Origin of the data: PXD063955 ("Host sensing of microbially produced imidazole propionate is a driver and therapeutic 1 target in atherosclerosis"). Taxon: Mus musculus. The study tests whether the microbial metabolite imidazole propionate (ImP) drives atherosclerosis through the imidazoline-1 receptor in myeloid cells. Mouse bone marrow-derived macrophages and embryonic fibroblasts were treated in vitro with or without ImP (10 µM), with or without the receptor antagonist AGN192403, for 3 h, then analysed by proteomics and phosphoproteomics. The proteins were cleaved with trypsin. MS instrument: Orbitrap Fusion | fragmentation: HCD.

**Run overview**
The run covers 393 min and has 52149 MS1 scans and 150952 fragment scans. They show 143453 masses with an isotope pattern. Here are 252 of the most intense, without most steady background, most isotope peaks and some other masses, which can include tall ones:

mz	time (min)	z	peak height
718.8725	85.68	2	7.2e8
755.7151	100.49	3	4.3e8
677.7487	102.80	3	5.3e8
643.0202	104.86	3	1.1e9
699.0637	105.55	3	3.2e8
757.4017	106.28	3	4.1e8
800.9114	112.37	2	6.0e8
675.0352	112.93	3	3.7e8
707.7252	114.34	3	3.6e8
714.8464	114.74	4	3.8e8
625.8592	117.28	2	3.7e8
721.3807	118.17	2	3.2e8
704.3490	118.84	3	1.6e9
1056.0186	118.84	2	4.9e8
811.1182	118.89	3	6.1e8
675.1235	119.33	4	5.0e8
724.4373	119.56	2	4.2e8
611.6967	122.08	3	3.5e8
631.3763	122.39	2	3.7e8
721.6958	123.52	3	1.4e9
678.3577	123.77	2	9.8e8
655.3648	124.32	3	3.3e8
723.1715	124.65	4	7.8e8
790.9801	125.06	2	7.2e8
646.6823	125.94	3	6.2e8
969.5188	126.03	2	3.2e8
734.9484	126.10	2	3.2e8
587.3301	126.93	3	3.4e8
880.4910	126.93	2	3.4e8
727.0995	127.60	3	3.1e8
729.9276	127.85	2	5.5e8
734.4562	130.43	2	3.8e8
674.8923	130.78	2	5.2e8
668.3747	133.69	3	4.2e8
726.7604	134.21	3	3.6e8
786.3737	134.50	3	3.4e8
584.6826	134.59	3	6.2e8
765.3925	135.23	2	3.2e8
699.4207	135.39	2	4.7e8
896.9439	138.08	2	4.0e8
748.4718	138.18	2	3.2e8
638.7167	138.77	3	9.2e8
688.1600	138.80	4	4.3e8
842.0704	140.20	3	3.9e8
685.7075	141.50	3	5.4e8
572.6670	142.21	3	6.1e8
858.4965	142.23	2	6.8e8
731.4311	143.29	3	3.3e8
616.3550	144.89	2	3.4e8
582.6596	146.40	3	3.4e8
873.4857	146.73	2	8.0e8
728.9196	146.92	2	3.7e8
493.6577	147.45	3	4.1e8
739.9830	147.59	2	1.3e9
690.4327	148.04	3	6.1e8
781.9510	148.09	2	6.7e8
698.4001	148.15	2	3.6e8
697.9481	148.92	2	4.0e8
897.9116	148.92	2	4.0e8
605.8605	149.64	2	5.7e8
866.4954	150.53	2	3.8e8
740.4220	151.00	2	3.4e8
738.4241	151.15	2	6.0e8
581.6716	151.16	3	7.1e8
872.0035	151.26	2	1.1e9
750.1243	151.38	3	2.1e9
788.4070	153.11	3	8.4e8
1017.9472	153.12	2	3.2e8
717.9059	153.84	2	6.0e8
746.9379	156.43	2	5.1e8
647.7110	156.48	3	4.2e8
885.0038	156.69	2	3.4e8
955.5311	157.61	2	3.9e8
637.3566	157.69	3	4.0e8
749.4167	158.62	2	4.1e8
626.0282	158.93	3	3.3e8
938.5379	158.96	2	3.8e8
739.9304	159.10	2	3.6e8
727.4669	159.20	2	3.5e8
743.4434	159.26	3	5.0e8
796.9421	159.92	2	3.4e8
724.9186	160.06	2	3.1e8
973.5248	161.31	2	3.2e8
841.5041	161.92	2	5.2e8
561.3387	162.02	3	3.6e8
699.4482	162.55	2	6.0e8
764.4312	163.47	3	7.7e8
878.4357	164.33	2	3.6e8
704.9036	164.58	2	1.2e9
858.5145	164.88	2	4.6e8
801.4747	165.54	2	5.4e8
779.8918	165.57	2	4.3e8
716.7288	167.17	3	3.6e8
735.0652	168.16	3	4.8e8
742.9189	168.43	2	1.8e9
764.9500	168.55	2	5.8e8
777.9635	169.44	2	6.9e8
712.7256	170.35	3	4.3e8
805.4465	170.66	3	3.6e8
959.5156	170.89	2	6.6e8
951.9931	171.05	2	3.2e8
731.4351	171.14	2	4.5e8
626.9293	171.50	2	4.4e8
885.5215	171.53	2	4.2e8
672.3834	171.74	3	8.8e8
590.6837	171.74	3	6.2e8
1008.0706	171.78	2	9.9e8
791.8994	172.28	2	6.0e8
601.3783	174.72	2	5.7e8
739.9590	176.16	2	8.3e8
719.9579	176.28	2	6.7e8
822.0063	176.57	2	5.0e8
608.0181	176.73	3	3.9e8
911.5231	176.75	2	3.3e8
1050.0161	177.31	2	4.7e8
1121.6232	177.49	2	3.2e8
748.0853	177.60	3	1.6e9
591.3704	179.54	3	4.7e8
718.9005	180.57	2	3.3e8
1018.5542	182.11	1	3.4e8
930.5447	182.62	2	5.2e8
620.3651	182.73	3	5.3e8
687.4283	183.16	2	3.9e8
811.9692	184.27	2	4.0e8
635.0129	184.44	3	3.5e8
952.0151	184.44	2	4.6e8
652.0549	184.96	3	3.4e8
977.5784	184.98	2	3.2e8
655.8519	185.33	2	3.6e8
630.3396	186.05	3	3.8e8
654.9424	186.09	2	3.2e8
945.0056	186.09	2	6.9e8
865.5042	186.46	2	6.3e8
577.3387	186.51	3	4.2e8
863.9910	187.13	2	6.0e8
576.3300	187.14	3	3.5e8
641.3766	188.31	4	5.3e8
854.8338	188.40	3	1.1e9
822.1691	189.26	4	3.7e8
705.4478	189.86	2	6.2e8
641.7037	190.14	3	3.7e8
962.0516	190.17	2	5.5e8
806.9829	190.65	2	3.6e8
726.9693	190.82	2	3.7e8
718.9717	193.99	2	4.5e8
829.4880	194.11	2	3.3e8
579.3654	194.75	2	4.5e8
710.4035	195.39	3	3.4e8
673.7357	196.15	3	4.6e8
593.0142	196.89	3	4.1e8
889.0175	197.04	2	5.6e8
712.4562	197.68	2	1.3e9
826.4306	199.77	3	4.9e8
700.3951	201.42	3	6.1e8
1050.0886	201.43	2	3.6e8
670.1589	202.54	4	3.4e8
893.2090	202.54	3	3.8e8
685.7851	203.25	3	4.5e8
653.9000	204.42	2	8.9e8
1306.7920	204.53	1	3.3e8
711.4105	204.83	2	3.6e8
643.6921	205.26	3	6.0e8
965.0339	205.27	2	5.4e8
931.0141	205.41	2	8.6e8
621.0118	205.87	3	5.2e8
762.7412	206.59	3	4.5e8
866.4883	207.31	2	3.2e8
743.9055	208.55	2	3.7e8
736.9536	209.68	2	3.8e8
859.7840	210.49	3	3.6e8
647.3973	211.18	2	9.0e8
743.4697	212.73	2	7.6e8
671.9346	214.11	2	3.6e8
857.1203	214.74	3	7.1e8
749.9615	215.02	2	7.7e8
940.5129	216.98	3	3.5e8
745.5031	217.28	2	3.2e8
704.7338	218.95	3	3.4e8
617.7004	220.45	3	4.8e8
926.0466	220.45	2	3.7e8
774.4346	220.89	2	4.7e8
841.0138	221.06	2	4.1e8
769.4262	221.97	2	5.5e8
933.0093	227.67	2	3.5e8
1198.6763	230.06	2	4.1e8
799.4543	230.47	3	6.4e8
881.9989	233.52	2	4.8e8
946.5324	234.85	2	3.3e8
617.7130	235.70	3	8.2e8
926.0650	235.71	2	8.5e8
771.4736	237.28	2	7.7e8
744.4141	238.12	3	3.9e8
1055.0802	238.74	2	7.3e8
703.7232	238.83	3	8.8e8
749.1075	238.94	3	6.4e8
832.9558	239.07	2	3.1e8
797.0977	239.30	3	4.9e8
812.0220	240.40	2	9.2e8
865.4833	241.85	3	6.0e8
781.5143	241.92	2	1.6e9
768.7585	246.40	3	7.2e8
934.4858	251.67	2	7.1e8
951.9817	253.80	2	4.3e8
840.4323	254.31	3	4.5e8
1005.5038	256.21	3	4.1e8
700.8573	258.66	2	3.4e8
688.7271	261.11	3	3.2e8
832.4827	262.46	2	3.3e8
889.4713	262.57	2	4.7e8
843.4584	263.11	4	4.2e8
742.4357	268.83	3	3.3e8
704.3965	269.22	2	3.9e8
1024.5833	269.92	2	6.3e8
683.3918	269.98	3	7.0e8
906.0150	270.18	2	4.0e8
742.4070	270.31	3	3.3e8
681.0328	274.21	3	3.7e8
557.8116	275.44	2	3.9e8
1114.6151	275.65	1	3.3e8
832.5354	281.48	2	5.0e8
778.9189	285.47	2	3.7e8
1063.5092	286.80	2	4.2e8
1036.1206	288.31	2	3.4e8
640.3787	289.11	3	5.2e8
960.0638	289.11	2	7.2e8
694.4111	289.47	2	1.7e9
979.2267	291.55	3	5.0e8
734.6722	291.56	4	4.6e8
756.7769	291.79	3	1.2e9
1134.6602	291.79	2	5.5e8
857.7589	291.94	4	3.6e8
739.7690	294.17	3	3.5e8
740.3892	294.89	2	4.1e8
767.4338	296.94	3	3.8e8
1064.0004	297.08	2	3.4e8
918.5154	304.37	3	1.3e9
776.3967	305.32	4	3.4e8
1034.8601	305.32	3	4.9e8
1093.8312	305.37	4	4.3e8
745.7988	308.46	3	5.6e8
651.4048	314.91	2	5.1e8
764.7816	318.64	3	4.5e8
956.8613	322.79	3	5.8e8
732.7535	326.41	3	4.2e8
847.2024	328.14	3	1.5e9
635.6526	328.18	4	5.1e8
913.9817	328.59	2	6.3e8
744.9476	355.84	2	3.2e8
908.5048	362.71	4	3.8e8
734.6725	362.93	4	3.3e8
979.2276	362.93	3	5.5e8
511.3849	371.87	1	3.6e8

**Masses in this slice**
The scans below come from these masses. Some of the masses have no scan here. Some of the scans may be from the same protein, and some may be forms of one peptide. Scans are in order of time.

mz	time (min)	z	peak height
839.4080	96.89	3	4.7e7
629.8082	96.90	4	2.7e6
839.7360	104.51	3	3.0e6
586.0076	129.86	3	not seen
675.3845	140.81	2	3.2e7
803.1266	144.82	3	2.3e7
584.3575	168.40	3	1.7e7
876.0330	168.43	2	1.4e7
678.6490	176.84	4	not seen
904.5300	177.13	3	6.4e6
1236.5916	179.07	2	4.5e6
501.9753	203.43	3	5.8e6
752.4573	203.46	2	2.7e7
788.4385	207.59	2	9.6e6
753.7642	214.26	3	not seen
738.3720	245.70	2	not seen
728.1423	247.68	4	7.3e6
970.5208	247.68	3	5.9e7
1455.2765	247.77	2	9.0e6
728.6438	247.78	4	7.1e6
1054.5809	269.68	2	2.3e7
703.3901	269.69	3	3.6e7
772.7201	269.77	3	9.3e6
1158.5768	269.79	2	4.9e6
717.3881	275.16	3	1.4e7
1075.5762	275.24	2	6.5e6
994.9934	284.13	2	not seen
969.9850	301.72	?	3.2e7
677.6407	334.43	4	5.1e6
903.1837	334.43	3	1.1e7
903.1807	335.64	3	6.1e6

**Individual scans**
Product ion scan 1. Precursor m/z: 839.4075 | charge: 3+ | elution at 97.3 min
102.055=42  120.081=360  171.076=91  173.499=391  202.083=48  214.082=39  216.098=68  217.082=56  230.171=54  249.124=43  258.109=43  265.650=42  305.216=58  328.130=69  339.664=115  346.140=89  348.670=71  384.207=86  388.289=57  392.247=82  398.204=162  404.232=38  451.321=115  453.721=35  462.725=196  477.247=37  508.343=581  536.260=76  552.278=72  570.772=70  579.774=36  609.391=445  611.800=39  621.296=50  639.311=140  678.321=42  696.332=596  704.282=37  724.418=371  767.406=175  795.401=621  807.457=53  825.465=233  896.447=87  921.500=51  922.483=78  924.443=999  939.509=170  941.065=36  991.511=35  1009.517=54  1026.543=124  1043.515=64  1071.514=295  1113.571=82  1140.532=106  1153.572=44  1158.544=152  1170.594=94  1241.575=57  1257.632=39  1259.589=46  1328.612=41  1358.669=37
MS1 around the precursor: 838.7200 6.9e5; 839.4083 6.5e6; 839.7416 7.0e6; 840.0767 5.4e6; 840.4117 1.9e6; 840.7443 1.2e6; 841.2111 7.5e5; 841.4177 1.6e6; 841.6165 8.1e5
Candidates, best first: {"[+304.2071]-SC[+57.0215]SGVEFSTSGSSNTDTGK[+304.2071]": 0.99}
Source protein: Non-selective voltage-gated ion channel VDAC2 (Vdac2, Q60930)
Assignments: 102.055 is imm(E), 120.081 is imm(F), 202.083 is internal SN, 216.098 is internal NT, 217.082 is internal TD, 305.216 is cleaved tag, 392.247 is b1, 404.232 is y5-H2O++, 451.321 is y1, 508.343 is y2, 552.278 is b2, 609.391 is y3, 621.296 is b3-H2O, 639.311 is b3, 678.321 is b4-H2O, 696.332 is b4, 724.418 is y4, 767.406 is a5, 795.401 is b5, 807.457 is y5-H2O, 825.465 is y5, 896.447 is a6, 921.500 is y6-H2O, 922.483 is y6-NH3, 924.443 is b6, 939.509 is y6, 1009.517 is y7-NH3, 1026.543 is y7, 1043.515 is a7, 1071.514 is b7, 1113.571 is y8, 1140.532 is b8-H2O, 1153.572 is y9-NH3, 1158.544 is b8, 1170.594 is y9, 1241.575 is b9-H2O, 1257.632 is y10, 1259.589 is b9, 1328.612 is b10-H2O, 1358.669 is y11

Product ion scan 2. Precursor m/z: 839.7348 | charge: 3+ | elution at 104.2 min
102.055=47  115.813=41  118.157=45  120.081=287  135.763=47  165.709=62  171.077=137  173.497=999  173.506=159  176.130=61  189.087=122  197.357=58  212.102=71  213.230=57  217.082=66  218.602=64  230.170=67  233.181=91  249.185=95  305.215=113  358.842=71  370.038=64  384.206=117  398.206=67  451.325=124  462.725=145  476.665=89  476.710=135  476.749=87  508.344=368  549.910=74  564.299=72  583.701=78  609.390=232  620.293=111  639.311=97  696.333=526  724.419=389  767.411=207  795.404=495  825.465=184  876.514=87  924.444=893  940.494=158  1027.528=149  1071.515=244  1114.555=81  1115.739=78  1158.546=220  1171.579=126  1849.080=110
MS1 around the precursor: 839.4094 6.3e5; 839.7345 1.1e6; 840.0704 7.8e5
Compared with scan 1, this peptide measures about 0.98 Da heavier. Shared peaks include scan 1's b6, b7, b8, y1, y2, y3, y4 and y5. Moved by the same mass: that scan's y6 to 940.494, y7 to 1027.528, y8 to 1114.555, y9 to 1171.579.
Candidates, best first: {"[+304.2071]-SC[+57.0215]SGVEFSTSGSSN[+0.9840]TDTGK[+304.2071]": 0.99}
Source protein: Non-selective voltage-gated ion channel VDAC2 (Vdac2, Q60930)
Assignments: 102.055 is imm(E), 120.081 is imm(F), 171.077 is internal ST-H2O, 189.087 is internal ST, 217.082 is internal N[+0.9840]T, 305.215 is cleaved tag, 451.325 is y1, 508.344 is y2, 609.390 is y3, 639.311 is b3, 696.333 is b4, 724.419 is y4, 767.411 is a5, 795.404 is b5, 825.465 is y5, 924.444 is b6, 940.494 is y6, 1027.528 is y7, 1071.515 is b7, 1114.555 is y8, 1158.546 is b8, 1171.579 is y9

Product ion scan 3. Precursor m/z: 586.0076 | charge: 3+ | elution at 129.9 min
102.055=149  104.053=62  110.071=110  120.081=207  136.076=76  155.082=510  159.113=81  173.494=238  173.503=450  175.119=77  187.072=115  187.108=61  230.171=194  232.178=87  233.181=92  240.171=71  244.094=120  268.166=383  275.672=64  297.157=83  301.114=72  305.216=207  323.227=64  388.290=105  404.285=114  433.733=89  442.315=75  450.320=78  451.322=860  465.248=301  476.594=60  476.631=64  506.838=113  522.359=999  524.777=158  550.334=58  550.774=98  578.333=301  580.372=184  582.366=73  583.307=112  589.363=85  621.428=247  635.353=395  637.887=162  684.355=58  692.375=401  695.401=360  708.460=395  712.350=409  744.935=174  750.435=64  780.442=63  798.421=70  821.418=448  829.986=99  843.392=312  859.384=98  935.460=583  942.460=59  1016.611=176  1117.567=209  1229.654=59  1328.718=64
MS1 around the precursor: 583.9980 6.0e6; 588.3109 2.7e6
Candidates, best first: {"[+304.2071]-C[+57.0215]IGGENLSVAK[+304.2071]": 0.90}
Source protein: 26S proteasome non-ATPase regulatory subunit 5 (Psmd5, Q8BJY1)
Assignments: 102.055 is imm(E), 159.113 is internal SV-CO, 187.072 is internal GE, 187.108 is internal SV, 244.094 is internal EN, 301.114 is internal GEN, 305.216 is cleaved tag, 451.322 is y1, 465.248 is b1, 522.359 is y2, 550.334 is a2, 578.333 is b2, 621.428 is y3, 635.353 is b3, 692.375 is b4, 708.460 is y4, 821.418 is b5, 935.460 is b6, 1117.567 is b8-H2O

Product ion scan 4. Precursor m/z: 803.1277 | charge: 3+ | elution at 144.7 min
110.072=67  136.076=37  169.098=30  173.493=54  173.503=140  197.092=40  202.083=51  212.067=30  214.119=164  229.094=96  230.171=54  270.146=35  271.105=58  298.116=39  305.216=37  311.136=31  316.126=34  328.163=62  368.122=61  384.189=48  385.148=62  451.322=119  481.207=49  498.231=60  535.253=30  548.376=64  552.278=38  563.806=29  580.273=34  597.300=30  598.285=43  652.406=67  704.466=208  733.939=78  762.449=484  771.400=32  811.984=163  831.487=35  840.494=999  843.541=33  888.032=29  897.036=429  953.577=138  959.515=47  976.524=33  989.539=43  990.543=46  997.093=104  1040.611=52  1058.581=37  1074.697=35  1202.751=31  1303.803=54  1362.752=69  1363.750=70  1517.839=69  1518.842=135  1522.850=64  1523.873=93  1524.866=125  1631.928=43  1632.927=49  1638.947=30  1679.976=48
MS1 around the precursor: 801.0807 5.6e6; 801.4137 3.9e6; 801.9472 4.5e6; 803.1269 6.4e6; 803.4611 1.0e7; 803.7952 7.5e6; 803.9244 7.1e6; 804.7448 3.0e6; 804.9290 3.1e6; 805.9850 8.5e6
Candidates, best first: {"VNNSSLIGVGYTQTLRPGVK[+304.2071]": 0.99}
Source protein: Non-selective voltage-gated ion channel VDAC2 (Vdac2, Q60930)
Assignments: 136.076 is imm(Y), 197.092 is b2-NH3, 202.083 is internal NS, 214.119 is b2, 229.094 is internal NN, 298.116 is internal NNS-H2O, 305.216 is cleaved tag, 311.136 is b3-NH3, 316.126 is internal NNS, 328.163 is b3, 451.322 is y1, 597.300 is b6-H2O, 598.285 is b6-NH3, 652.406 is y9++, 704.466 is y4, 733.939 is y10++, 762.449 is y11++, 811.984 is y12++, 831.487 is y13-H2O++, 840.494 is y13++, 843.541 is y5-NH3, 888.032 is y14-H2O++, 897.036 is y14++, 953.577 is y15++, 997.093 is y16++, 1040.611 is y17++, 1074.697 is y7, 1202.751 is y8, 1303.803 is y9, 1679.976 is y13

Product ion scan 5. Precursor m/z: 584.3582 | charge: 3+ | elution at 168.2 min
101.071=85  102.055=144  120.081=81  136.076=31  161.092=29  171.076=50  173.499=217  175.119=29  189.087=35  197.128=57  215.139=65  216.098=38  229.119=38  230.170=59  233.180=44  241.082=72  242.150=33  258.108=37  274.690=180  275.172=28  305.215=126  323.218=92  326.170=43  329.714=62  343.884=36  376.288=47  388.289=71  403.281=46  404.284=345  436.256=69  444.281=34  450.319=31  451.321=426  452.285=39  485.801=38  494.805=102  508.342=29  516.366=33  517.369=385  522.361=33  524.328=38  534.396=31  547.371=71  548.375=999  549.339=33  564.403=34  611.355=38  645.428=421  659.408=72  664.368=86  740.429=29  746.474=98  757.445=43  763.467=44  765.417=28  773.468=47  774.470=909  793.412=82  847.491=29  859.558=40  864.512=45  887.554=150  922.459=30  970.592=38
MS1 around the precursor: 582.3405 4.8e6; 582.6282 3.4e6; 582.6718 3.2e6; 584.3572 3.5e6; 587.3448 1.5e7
Candidates, best first: {"[+304.2071]-VLQEITSQPK[+304.2071]": 0.99}
Source protein: Cullin-associated NEDD8-dissociated protein 1 (Cand1, Q6ZQ38)
Assignments: 101.071 is imm(Q), 102.055 is imm(E), 161.092 is internal TS-CO, 171.076 is internal TS-H2O, 189.087 is internal TS, 197.128 is internal IT-H2O, 215.139 is internal IT, 216.098 is internal SQ, 242.150 is internal LQ, 258.108 is internal QE, 274.690 is y2++, 305.215 is cleaved tag, 376.288 is a1, 404.284 is b1, 451.321 is y1, 517.369 is b2, 548.375 is y2, 645.428 is b3, 659.408 is y3-NH3, 746.474 is a4, 757.445 is b4-NH3, 763.467 is y4, 774.470 is b4, 847.491 is y5-NH3, 859.558 is a5, 864.512 is y5, 887.554 is b5, 970.592 is b6-H2O

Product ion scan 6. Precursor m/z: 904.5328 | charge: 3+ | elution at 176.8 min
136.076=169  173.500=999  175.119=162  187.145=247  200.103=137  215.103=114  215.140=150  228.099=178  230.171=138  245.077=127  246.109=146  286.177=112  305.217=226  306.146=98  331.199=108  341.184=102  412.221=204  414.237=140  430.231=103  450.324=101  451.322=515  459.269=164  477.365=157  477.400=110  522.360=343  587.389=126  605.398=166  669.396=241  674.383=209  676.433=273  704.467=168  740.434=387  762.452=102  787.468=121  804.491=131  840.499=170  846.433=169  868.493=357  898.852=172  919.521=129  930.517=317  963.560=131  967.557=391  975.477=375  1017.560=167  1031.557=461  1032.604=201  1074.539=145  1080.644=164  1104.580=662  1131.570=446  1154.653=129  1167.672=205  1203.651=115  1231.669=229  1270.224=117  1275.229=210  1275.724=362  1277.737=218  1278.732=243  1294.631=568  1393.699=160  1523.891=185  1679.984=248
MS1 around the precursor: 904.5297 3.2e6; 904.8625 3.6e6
Compared with scan 4, this peptide measures about 304.22 Da heavier. Recurring here: that scan's y1, y4, y11++, y13 and y13++.
Candidates, best first: {"[+304.2071]-VNNSSLIGVGYTQTLRPGVK[+304.2071]": 0.90}
Source protein: Non-selective voltage-gated ion channel VDAC2 (Vdac2, Q60930)
Assignments: 136.076 is imm(Y), 305.217 is cleaved tag, 451.322 is y1, 704.467 is y4, 762.452 is y11++, 840.499 is y13++, 898.852 is parent-NH3+++, 919.521 is b6, 1032.604 is b7, 1154.653 is y19++, 1523.891 is y11, 1679.984 is y13

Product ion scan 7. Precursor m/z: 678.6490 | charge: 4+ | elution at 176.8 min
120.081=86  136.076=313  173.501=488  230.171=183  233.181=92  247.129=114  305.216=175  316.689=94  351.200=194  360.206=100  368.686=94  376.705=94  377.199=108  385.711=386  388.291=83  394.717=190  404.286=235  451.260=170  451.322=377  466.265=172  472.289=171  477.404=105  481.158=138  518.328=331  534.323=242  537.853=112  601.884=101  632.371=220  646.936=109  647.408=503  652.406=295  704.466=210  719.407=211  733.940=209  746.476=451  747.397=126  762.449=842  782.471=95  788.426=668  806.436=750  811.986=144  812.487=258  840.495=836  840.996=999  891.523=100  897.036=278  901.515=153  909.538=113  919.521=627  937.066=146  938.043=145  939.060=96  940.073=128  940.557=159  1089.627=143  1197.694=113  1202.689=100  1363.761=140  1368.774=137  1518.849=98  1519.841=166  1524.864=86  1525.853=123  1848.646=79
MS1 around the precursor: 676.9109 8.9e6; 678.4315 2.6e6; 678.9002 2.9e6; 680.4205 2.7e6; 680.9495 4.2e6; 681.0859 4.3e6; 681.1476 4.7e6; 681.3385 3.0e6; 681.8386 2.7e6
Same neutral mass as scan 6, at another charge and at about the same time. The peaks in common include scan 6's b6, y1, y4, y11++ and y13++.
Candidates, best first: {"[+304.2071]-VNNSSLIGVGYTQTLRPGVK[+304.2071]": 0.99}
Source protein: Non-selective voltage-gated ion channel VDAC2 (Vdac2, Q60930)
Assignments: 136.076 is imm(Y), 305.216 is cleaved tag, 404.286 is b1, 451.322 is y1, 518.328 is b2, 537.853 is y7++, 601.884 is y8++, 632.371 is b3, 652.406 is y9++, 704.466 is y4, 719.407 is b4, 733.940 is y10++, 762.449 is y11++, 788.426 is b5-H2O, 806.436 is b5, 811.986 is y12++, 812.487 is y12++ 13C, 840.495 is y13++, 840.996 is y13++ 13C, 891.523 is a6, 897.036 is y14++, 901.515 is b6-H2O, 919.521 is b6, 1089.627 is b8

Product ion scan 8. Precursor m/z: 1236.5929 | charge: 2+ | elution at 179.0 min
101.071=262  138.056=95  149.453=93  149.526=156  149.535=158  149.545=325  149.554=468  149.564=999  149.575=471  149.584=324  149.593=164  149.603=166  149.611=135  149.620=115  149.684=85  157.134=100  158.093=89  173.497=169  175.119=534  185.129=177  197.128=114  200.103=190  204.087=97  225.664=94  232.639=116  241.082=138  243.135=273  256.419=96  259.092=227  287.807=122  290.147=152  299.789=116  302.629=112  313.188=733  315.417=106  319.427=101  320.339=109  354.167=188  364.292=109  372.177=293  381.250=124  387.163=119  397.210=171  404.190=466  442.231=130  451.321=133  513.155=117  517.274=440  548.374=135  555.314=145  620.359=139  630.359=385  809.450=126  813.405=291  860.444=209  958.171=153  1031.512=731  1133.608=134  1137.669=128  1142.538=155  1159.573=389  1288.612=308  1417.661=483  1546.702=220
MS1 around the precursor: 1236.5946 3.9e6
Candidates, best first: no peptide assigned

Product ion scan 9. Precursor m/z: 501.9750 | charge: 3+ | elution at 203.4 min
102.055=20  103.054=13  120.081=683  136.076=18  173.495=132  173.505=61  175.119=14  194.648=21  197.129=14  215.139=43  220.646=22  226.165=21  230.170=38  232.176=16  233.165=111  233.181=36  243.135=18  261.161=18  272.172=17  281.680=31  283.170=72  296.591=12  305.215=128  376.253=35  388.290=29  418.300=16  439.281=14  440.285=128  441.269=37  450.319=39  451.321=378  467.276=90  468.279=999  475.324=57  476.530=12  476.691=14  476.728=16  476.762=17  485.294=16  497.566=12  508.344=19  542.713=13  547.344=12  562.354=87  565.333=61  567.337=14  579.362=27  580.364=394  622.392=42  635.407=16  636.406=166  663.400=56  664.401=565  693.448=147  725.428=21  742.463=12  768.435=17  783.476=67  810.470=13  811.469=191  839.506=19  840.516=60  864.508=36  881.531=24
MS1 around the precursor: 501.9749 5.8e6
Candidates, best first: {"[+304.2071]-YPVFLEK[+304.2071]": 0.99}
Source protein: 26S proteasome non-ATPase regulatory subunit 5 (Psmd5, Q8BJY1)
Assignments: 102.055 is imm(E), 120.081 is imm(F), 136.076 is imm(Y), 197.129 is internal PV, 215.139 is internal LE-CO, 226.165 is y1++, 233.165 is internal FL-CO, 243.135 is internal LE, 261.161 is internal FL, 281.680 is y2-H2O++, 305.215 is cleaved tag, 440.285 is a1, 451.321 is y1, 468.279 is b1, 562.354 is y2-H2O, 565.333 is b2, 580.364 is y2, 636.406 is a3, 664.401 is b3, 693.448 is y3, 783.476 is a4, 811.469 is b4, 840.516 is y4

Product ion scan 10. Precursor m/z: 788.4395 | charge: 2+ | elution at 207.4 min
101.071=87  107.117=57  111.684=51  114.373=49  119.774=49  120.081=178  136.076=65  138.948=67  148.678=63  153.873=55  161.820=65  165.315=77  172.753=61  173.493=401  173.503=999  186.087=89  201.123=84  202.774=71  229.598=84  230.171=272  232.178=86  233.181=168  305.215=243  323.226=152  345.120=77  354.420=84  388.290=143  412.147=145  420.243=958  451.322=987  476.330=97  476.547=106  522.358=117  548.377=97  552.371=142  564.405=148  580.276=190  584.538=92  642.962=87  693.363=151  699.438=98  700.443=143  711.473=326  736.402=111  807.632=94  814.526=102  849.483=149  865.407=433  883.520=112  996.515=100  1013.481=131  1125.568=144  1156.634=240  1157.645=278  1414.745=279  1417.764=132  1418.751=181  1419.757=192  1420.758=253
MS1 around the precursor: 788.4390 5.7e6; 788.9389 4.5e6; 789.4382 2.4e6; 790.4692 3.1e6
Candidates, best first: {"[+304.2071]-N[+0.9840]C[+57.0215]IGDFLK[+304.2071]": 0.99}
Source protein: Cullin-associated NEDD8-dissociated protein 1 (Cand1, Q6ZQ38)
Assignments: 120.081 is imm(F), 305.215 is cleaved tag, 420.243 is b1, 451.322 is y1, 564.405 is y2, 580.276 is b2, 693.363 is b3, 711.473 is y3, 865.407 is b5, 883.520 is y5, 1125.568 is b7, 1156.634 is y7, 1157.645 is y7 13C

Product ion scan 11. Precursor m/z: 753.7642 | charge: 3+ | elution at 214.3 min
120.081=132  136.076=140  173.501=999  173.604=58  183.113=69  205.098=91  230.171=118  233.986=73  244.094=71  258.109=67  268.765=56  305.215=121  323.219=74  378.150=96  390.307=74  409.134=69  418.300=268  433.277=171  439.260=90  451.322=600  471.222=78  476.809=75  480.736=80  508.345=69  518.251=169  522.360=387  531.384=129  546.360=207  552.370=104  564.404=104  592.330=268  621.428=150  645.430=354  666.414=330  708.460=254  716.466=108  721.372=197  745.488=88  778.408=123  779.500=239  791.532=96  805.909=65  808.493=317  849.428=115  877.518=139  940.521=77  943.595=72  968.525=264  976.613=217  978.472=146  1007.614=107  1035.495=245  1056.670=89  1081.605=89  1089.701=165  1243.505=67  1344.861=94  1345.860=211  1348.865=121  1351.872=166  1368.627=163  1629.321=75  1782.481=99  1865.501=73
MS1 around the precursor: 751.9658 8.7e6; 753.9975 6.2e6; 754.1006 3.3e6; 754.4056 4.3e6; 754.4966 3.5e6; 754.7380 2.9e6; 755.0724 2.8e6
Compared with scan 3, the neutral mass is about 503.27 Da heavier. Shared peaks include scan 3's y1, y2, y3 and y4. Moved by the same mass: that scan's b1 to 968.525 (b5 here), b2 to 1081.605 (b6 here).
Candidates, best first: {"[+304.2071]-QIVYC[+57.0215]IGGENLSVAK[+304.2071]": 0.99}
Source protein: 26S proteasome non-ATPase regulatory subunit 5 (Psmd5, Q8BJY1)
Assignments: 136.076 is imm(Y), 244.094 is internal GGE, 305.215 is cleaved tag, 433.277 is b1, 451.322 is y1, 522.360 is y2, 546.360 is b2, 621.428 is y3, 645.430 is b3, 708.460 is y4, 808.493 is b4, 968.525 is b5, 1081.605 is b6
Apparently also in the isolation window: [+304.2071]-ESAEQEGFADILSQK[+304.2071], charge 3, m/z 754.07; its peaks: 592.330 is b3, 666.414 is y3, 721.372 is b4, 779.500 is y4, 849.428 is b5, 978.472 is b6, 1007.614 is y6, 1035.495 is b7, 1368.627 is b10

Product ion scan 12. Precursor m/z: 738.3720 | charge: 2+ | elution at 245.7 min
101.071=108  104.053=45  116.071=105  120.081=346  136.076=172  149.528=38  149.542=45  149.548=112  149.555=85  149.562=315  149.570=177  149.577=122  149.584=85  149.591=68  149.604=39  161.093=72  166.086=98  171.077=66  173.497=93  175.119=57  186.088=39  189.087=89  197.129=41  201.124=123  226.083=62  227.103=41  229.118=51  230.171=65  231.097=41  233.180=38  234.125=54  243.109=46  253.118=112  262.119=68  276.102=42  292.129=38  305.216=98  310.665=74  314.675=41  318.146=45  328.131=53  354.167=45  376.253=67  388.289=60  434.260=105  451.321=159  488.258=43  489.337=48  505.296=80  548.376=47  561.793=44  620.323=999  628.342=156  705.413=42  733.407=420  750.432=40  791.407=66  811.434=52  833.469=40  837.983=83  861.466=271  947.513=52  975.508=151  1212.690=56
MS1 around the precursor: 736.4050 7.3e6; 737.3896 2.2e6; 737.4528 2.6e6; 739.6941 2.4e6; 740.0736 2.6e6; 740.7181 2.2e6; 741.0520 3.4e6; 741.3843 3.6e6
Candidates, best first: {"[+304.2071]-EADIQNFTSF": 0.99}
Source protein: Enoyl-CoA delta isomerase 1, mitochondrial (Eci1, P42125)
Assignments: 101.071 is imm(Q), 120.081 is imm(F), 166.086 is y1, 253.118 is y2, 305.216 is cleaved tag, 354.167 is y3, 434.260 is b1, 505.296 is b2, 620.323 is b3, 705.413 is a4, 733.407 is b4, 833.469 is a5, 861.466 is b5, 947.513 is a6, 975.508 is b6

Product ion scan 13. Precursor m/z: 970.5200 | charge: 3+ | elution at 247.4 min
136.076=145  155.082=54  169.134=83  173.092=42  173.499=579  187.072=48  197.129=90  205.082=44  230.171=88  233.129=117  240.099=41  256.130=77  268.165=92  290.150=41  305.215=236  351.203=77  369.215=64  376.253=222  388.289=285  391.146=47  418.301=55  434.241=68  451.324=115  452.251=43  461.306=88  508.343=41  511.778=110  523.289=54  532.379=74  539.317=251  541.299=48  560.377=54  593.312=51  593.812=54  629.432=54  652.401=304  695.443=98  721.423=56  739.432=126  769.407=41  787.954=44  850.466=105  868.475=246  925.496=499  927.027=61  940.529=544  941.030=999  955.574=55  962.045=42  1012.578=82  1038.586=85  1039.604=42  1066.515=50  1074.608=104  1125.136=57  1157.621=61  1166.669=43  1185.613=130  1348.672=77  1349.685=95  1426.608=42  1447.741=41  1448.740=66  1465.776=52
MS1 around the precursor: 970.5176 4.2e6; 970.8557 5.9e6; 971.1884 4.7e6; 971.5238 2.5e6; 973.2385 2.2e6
Candidates, best first: {"[+304.2071]-AYLSEGPYYVK[+304.2071]PVATTAVEGAD": 0.99}
Source protein: 26S proteasome non-ATPase regulatory subunit 5 (Psmd5, Q8BJY1)
Assignments: 136.076 is imm(Y), 187.072 is y2-H2O, 205.082 is y2, 268.165 is internal PVA, 305.215 is cleaved tag, 369.215 is internal PVAT, 376.253 is b1, 391.146 is y4, 539.317 is b2, 541.299 is internal PVATTA, 629.432 is internal VK[+304.2071]P, 652.401 is b3, 695.443 is internal YVK[+304.2071], 721.423 is b4-H2O, 739.432 is b4, 850.466 is b5-H2O, 868.475 is b5, 925.496 is b6, 940.529 is b11++, 941.030 is b11++ 13C, 1038.586 is b13++, 1157.621 is a8, 1185.613 is b8, 1348.672 is b9, 1349.685 is b9 13C, 1447.741 is b10, 1448.740 is b10 13C

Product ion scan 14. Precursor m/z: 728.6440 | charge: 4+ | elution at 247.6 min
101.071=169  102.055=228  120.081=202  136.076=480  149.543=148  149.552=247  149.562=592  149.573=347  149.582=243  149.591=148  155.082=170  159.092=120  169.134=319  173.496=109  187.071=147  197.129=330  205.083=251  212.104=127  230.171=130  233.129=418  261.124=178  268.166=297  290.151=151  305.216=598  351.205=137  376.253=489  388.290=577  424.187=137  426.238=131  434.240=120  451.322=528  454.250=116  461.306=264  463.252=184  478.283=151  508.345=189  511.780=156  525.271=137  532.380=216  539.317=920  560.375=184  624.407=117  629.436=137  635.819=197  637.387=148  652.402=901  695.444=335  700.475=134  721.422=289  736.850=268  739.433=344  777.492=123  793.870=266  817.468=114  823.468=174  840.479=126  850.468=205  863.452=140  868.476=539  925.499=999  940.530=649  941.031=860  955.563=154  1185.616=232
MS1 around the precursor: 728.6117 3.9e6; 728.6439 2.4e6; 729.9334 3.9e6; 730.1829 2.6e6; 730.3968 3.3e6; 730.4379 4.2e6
Candidates, best first: {"[+304.2071]-AYLSEGPYYVK[+304.2071]PVATTAVEGAD selected as M+2": 0.90}
Source protein: 26S proteasome non-ATPase regulatory subunit 5 (Psmd5, Q8BJY1)
Assignments: 102.055 is imm(E), 136.076 is imm(Y), 187.071 is y2-H2O, 205.083 is y2, 268.166 is internal PVA, 305.216 is cleaved tag, 376.253 is b1, 424.187 is internal PYY, 539.317 is b2, 624.407 is a3, 629.436 is internal VK[+304.2071]P, 652.402 is b3, 695.444 is internal YVK[+304.2071], 700.475 is internal K[+304.2071]PVA, 721.422 is b4-H2O, 739.433 is b4, 840.479 is a5, 850.468 is b5-H2O, 868.476 is b5, 925.499 is b6, 940.530 is b11++, 941.031 is b11++ 13C, 955.563 is internal PYYVK[+304.2071], 1185.616 is b8

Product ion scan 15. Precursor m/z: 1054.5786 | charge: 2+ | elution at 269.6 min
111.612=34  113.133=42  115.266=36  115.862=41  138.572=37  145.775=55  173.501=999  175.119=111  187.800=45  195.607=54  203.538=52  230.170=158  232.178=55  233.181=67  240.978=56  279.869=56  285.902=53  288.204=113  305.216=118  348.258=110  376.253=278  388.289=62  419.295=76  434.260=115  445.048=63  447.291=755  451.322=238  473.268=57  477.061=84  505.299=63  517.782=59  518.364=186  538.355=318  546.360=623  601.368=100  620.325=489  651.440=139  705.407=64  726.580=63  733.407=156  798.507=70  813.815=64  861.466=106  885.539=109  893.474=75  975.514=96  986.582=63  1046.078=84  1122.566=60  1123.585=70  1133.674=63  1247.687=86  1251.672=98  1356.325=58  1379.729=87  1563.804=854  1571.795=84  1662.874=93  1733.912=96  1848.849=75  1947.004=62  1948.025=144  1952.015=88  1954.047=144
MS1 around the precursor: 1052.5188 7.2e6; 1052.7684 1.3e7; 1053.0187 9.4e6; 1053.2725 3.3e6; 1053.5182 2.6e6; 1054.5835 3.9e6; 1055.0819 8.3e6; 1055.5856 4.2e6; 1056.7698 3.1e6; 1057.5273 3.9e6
Compared with scan 12, this peptide measures about 632.41 Da heavier. The peaks in common include that scan's b1, b2, b3, b4, b5 and b6. Shifted by that mass: scan 12's y1 to 798.507 (y4 here), y2 to 885.539 (y5 here), y3 to 986.582 (y6 here).
Candidates, best first: {"[+304.2071]-EADIQNFTSFISK[+304.2071]": 0.99}
Source protein: Enoyl-CoA delta isomerase 1, mitochondrial (Eci1, P42125)
Assignments: 305.216 is cleaved tag, 434.260 is b1, 451.322 is y1, 505.299 is b2, 538.355 is y2, 620.325 is b3, 651.440 is y3, 733.407 is b4, 798.507 is y4, 861.466 is b5, 885.539 is y5, 975.514 is b6, 986.582 is y6, 1046.078 is parent-NH3++, 1247.687 is y8

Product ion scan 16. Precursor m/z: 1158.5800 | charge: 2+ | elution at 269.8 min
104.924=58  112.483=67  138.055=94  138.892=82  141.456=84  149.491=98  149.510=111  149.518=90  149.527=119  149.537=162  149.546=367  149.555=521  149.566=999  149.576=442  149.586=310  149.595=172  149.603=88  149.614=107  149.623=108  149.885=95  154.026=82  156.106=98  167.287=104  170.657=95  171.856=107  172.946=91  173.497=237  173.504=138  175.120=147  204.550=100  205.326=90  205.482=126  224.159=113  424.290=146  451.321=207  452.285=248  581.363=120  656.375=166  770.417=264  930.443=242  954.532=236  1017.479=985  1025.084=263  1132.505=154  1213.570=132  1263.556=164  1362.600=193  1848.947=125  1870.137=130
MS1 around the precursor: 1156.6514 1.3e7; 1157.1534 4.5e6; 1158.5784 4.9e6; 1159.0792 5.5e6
Candidates, best first: {"[+304.2071]-FFGNLAVMDSPQQIC[+57.0215]ER": 0.99}
Source protein: 26S proteasome non-ATPase regulatory subunit 5 (Psmd5, Q8BJY1)
Assignments: 175.120 is y1, 424.290 is a1, 452.285 is b1, 656.375 is b3, 770.417 is b4, 930.443 is y7, 954.532 is b6, 1017.479 is y8, 1132.505 is y9, 1263.556 is y10, 1362.600 is y11

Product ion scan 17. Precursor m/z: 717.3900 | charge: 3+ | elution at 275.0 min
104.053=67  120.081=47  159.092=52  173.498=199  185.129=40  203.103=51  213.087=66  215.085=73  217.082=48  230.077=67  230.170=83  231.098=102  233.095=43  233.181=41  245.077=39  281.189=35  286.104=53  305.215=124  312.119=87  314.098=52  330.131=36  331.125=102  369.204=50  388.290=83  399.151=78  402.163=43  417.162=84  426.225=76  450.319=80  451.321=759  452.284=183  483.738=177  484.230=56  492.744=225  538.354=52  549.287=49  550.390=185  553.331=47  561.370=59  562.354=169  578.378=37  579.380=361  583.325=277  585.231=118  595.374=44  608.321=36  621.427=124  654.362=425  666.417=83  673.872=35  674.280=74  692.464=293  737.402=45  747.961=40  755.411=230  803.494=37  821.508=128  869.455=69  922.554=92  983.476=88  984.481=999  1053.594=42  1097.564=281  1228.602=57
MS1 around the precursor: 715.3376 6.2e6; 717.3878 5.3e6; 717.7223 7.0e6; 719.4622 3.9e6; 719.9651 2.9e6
Candidates, best first: {"[+304.2071]-FMATNDLMTELQK[+304.2071]": 0.99}
Source protein: Cullin-associated NEDD8-dissociated protein 1 (Cand1, Q6ZQ38)
Assignments: 104.053 is imm(M), 120.081 is imm(F), 203.103 is internal TE-CO, 213.087 is internal TE-H2O, 215.085 is internal MT-H2O, 230.077 is internal ND, 231.098 is internal TE, 233.095 is internal MT, 305.215 is cleaved tag, 331.125 is internal TND, 402.163 is internal ATND, 451.321 is y1, 452.284 is b1, 561.370 is y2-H2O, 562.354 is y2-NH3, 579.380 is y2, 583.325 is b2, 654.362 is b3, 692.464 is y3, 737.402 is b4-H2O, 755.411 is b4, 803.494 is y4-H2O, 821.508 is y4, 869.455 is b5, 922.554 is y5, 984.481 is b6, 1053.594 is y6, 1097.564 is b7, 1228.602 is b8

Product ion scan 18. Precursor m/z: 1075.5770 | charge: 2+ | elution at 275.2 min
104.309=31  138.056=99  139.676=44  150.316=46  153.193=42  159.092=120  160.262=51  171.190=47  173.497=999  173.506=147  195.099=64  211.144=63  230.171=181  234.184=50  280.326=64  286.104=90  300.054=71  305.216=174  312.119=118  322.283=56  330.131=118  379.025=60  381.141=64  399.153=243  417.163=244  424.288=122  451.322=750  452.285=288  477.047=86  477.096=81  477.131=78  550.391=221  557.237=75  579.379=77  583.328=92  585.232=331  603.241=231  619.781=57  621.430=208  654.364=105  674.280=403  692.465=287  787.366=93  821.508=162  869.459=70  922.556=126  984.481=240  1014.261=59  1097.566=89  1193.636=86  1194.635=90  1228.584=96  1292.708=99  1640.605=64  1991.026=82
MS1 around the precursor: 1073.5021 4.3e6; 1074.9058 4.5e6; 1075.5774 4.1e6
The same neutral mass as scan 17, at another charge and at about the same time. The peaks in common include that scan's b5, b6, b7, y1, y2, y3, y4 and y5.
Candidates, best first: {"[+304.2071]-FMATNDLMTELQK[+304.2071]": 0.99}
Source protein: Cullin-associated NEDD8-dissociated protein 1 (Cand1, Q6ZQ38)
Assignments: 305.216 is cleaved tag, 424.288 is a1, 451.322 is y1, 452.285 is b1, 579.379 is y2, 583.328 is b2, 654.364 is b3, 692.465 is y3, 821.508 is y4, 869.459 is b5, 922.556 is y5, 984.481 is b6, 1097.566 is b7

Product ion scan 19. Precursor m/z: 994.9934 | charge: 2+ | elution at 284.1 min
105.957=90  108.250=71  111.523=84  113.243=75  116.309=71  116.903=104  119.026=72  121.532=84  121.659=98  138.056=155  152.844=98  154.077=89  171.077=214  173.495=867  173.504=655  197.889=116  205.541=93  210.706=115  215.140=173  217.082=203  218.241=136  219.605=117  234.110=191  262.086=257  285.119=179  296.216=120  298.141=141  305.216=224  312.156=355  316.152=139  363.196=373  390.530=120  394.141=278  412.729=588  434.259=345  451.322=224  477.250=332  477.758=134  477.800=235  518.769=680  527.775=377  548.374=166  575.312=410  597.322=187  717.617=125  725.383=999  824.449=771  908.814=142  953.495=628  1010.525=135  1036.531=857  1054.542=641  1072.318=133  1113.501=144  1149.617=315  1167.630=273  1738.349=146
Candidates, best first: {"[+304.2071]-EYQVETIVDTLC[+57.0215]TN": 0.99}
Source protein: Cullin-associated NEDD8-dissociated protein 1 (Cand1, Q6ZQ38)
Assignments: 217.082 is y2-NH3, 234.110 is y2, 298.141 is internal VDT-H2O, 305.216 is cleaved tag, 316.152 is internal VDT, 394.141 is y3, 434.259 is b1, 597.322 is b2, 725.383 is b3, 824.449 is b4, 953.495 is b5, 1036.531 is b6-H2O, 1054.542 is b6, 1149.617 is b7-H2O, 1167.630 is b7

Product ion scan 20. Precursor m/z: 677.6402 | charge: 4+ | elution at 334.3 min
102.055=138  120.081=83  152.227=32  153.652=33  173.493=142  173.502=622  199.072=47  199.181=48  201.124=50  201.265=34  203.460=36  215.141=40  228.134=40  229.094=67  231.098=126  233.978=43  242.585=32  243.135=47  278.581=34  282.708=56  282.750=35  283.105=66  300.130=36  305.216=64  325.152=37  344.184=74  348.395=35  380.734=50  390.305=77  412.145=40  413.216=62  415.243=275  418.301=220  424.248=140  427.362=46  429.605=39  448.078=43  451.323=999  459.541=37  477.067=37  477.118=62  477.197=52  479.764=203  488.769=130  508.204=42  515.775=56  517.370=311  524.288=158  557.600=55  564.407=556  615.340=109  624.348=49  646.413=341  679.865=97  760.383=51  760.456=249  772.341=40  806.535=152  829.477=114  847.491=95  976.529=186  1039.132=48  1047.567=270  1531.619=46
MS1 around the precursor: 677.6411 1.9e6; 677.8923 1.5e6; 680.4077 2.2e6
Candidates, best first: {"[+304.2071]-IVENSEAVTEILNNAELLK[+304.2071]": 0.99}
Source protein: 26S proteasome non-ATPase regulatory subunit 5 (Psmd5, Q8BJY1)
Assignments: 102.055 is imm(E), 201.124 is internal VT, 215.141 is internal EI-CO, 228.134 is internal LN, 229.094 is internal NN, 231.098 is internal TE, 243.135 is internal EI, 282.708 is y2++, 300.130 is internal NNA, 305.216 is cleaved tag, 344.184 is internal TEI, 390.305 is a1, 413.216 is internal LNNA, 418.301 is b1, 451.323 is y1, 517.370 is b2, 564.407 is y2, 646.413 is b3, 760.456 is b4, 806.535 is y4, 829.477 is b5-H2O, 847.491 is b5, 976.529 is b6, 1047.567 is b7

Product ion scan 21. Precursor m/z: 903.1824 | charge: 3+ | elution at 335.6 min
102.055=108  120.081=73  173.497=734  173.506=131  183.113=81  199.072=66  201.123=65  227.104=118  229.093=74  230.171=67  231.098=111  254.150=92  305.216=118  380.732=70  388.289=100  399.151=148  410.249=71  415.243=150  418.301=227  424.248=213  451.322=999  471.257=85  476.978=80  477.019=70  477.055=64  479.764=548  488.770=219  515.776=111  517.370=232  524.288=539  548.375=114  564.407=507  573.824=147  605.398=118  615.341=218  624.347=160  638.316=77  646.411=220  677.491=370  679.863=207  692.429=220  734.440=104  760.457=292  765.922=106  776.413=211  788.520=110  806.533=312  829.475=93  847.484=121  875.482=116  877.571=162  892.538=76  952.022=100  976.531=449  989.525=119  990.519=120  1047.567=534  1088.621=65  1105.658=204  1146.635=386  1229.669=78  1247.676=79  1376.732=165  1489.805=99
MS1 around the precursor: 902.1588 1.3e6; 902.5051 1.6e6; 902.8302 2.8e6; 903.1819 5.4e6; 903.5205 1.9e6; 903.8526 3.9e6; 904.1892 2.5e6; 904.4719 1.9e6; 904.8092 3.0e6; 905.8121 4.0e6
Same neutral mass as scan 20, at another charge. Shared peaks include that scan's b3, b4, b5, b6, b7, y1, y2 and y4.
Candidates, best first: {"[+304.2071]-IVENSEAVTEILNNAELLK[+304.2071]": 0.99}
Source protein: 26S proteasome non-ATPase regulatory subunit 5 (Psmd5, Q8BJY1)
Assignments: 102.055 is imm(E), 183.113 is internal VT-H2O, 201.123 is internal VT, 229.093 is internal NN, 231.098 is internal TE, 305.216 is cleaved tag, 418.301 is b1, 451.322 is y1, 517.370 is b2, 564.407 is y2, 646.411 is b3, 677.491 is y3, 760.457 is b4, 788.520 is y4-H2O, 806.533 is y4, 829.475 is b5-H2O, 847.484 is b5, 877.571 is y5, 976.531 is b6, 1047.567 is b7, 1105.658 is y7, 1146.635 is b8, 1229.669 is b9-H2O, 1247.676 is b9, 1376.732 is b10, 1489.805 is b11
Apparently also in the isolation window: [+304.2071]-GEGLDVNVTLPEGDISISGPK[+304.2071], charge 3, m/z 902.51; its peaks: 548.375 is y2, 605.398 is y3, 692.429 is y4, 776.413 is b5, 875.482 is b6, 989.525 is b7

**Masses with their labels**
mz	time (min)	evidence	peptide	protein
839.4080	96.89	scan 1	[+304.2071]-SC[+57.0215]SGVEFSTSGSSNTDTGK[+304.2071]	Vdac2
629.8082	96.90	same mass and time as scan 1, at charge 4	[+304.2071]-SC[+57.0215]SGVEFSTSGSSNTDTGK[+304.2071]	Vdac2
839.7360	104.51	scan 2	[+304.2071]-SC[+57.0215]SGVEFSTSGSSN[+0.9840]TDTGK[+304.2071]	Vdac2
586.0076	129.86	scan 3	[+304.2071]-C[+57.0215]IGGENLSVAK[+304.2071]	Psmd5
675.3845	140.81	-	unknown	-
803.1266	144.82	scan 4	VNNSSLIGVGYTQTLRPGVK[+304.2071]	Vdac2
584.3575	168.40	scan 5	[+304.2071]-VLQEITSQPK[+304.2071]	Cand1
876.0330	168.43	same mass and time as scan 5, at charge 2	[+304.2071]-VLQEITSQPK[+304.2071]	Cand1
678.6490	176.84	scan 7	[+304.2071]-VNNSSLIGVGYTQTLRPGVK[+304.2071]	Vdac2
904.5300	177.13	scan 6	[+304.2071]-VNNSSLIGVGYTQTLRPGVK[+304.2071]	Vdac2
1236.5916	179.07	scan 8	unknown	-
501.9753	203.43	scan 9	[+304.2071]-YPVFLEK[+304.2071]	Psmd5
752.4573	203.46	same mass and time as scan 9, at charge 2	[+304.2071]-YPVFLEK[+304.2071]	Psmd5
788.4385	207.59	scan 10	[+304.2071]-N[+0.9840]C[+57.0215]IGDFLK[+304.2071]	Cand1
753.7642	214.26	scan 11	[+304.2071]-QIVYC[+57.0215]IGGENLSVAK[+304.2071]	Psmd5
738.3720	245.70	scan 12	[+304.2071]-EADIQNFTSF	Eci1
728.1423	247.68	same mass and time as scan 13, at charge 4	[+304.2071]-AYLSEGPYYVK[+304.2071]PVATTAVEGAD	Psmd5
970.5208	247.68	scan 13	[+304.2071]-AYLSEGPYYVK[+304.2071]PVATTAVEGAD	Psmd5
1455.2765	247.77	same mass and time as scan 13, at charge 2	[+304.2071]-AYLSEGPYYVK[+304.2071]PVATTAVEGAD	Psmd5
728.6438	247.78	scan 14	[+304.2071]-AYLSEGPYYVK[+304.2071]PVATTAVEGAD selected as M+2	Psmd5
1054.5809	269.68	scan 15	[+304.2071]-EADIQNFTSFISK[+304.2071]	Eci1
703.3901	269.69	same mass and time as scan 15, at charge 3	[+304.2071]-EADIQNFTSFISK[+304.2071]	Eci1
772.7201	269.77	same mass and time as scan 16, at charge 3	[+304.2071]-FFGNLAVMDSPQQIC[+57.0215]ER	Psmd5
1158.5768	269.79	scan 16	[+304.2071]-FFGNLAVMDSPQQIC[+57.0215]ER	Psmd5
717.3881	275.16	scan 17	[+304.2071]-FMATNDLMTELQK[+304.2071]	Cand1
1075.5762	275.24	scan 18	[+304.2071]-FMATNDLMTELQK[+304.2071]	Cand1
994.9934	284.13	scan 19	[+304.2071]-EYQVETIVDTLC[+57.0215]TN	Cand1
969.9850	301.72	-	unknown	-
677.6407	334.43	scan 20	[+304.2071]-IVENSEAVTEILNNAELLK[+304.2071]	Psmd5
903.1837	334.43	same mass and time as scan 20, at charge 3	[+304.2071]-IVENSEAVTEILNNAELLK[+304.2071]	Psmd5
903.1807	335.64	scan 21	[+304.2071]-IVENSEAVTEILNNAELLK[+304.2071]	Psmd5

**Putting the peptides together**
- Scans 1, 2, 4, 6 and 7: 2 peptides of Non-selective voltage-gated ion channel VDAC2 (Vdac2, Q60930). These scans cover residues 47-65 and 249-268 of its 295 residues.
- Scans 3, 9, 11, 13, 14, 16, 20 and 21: 6 peptides of 26S proteasome non-ATPase regulatory subunit 5 (Psmd5, Q8BJY1). These scans cover residues 110-143, 276-299 and 483-504 of its 504 residues.
- Scans 5, 10, 17, 18 and 19: 4 peptides of Cullin-associated NEDD8-dissociated protein 1 (Cand1, Q6ZQ38). These scans cover residues 24-36, 81-94, 895-904 and 1006-1013 of its 1230 residues.
- Scans 12 and 15: 2 peptides of Enoyl-CoA delta isomerase 1, mitochondrial (Eci1, P42125). These scans cover residues 258-270 of its 289 residues.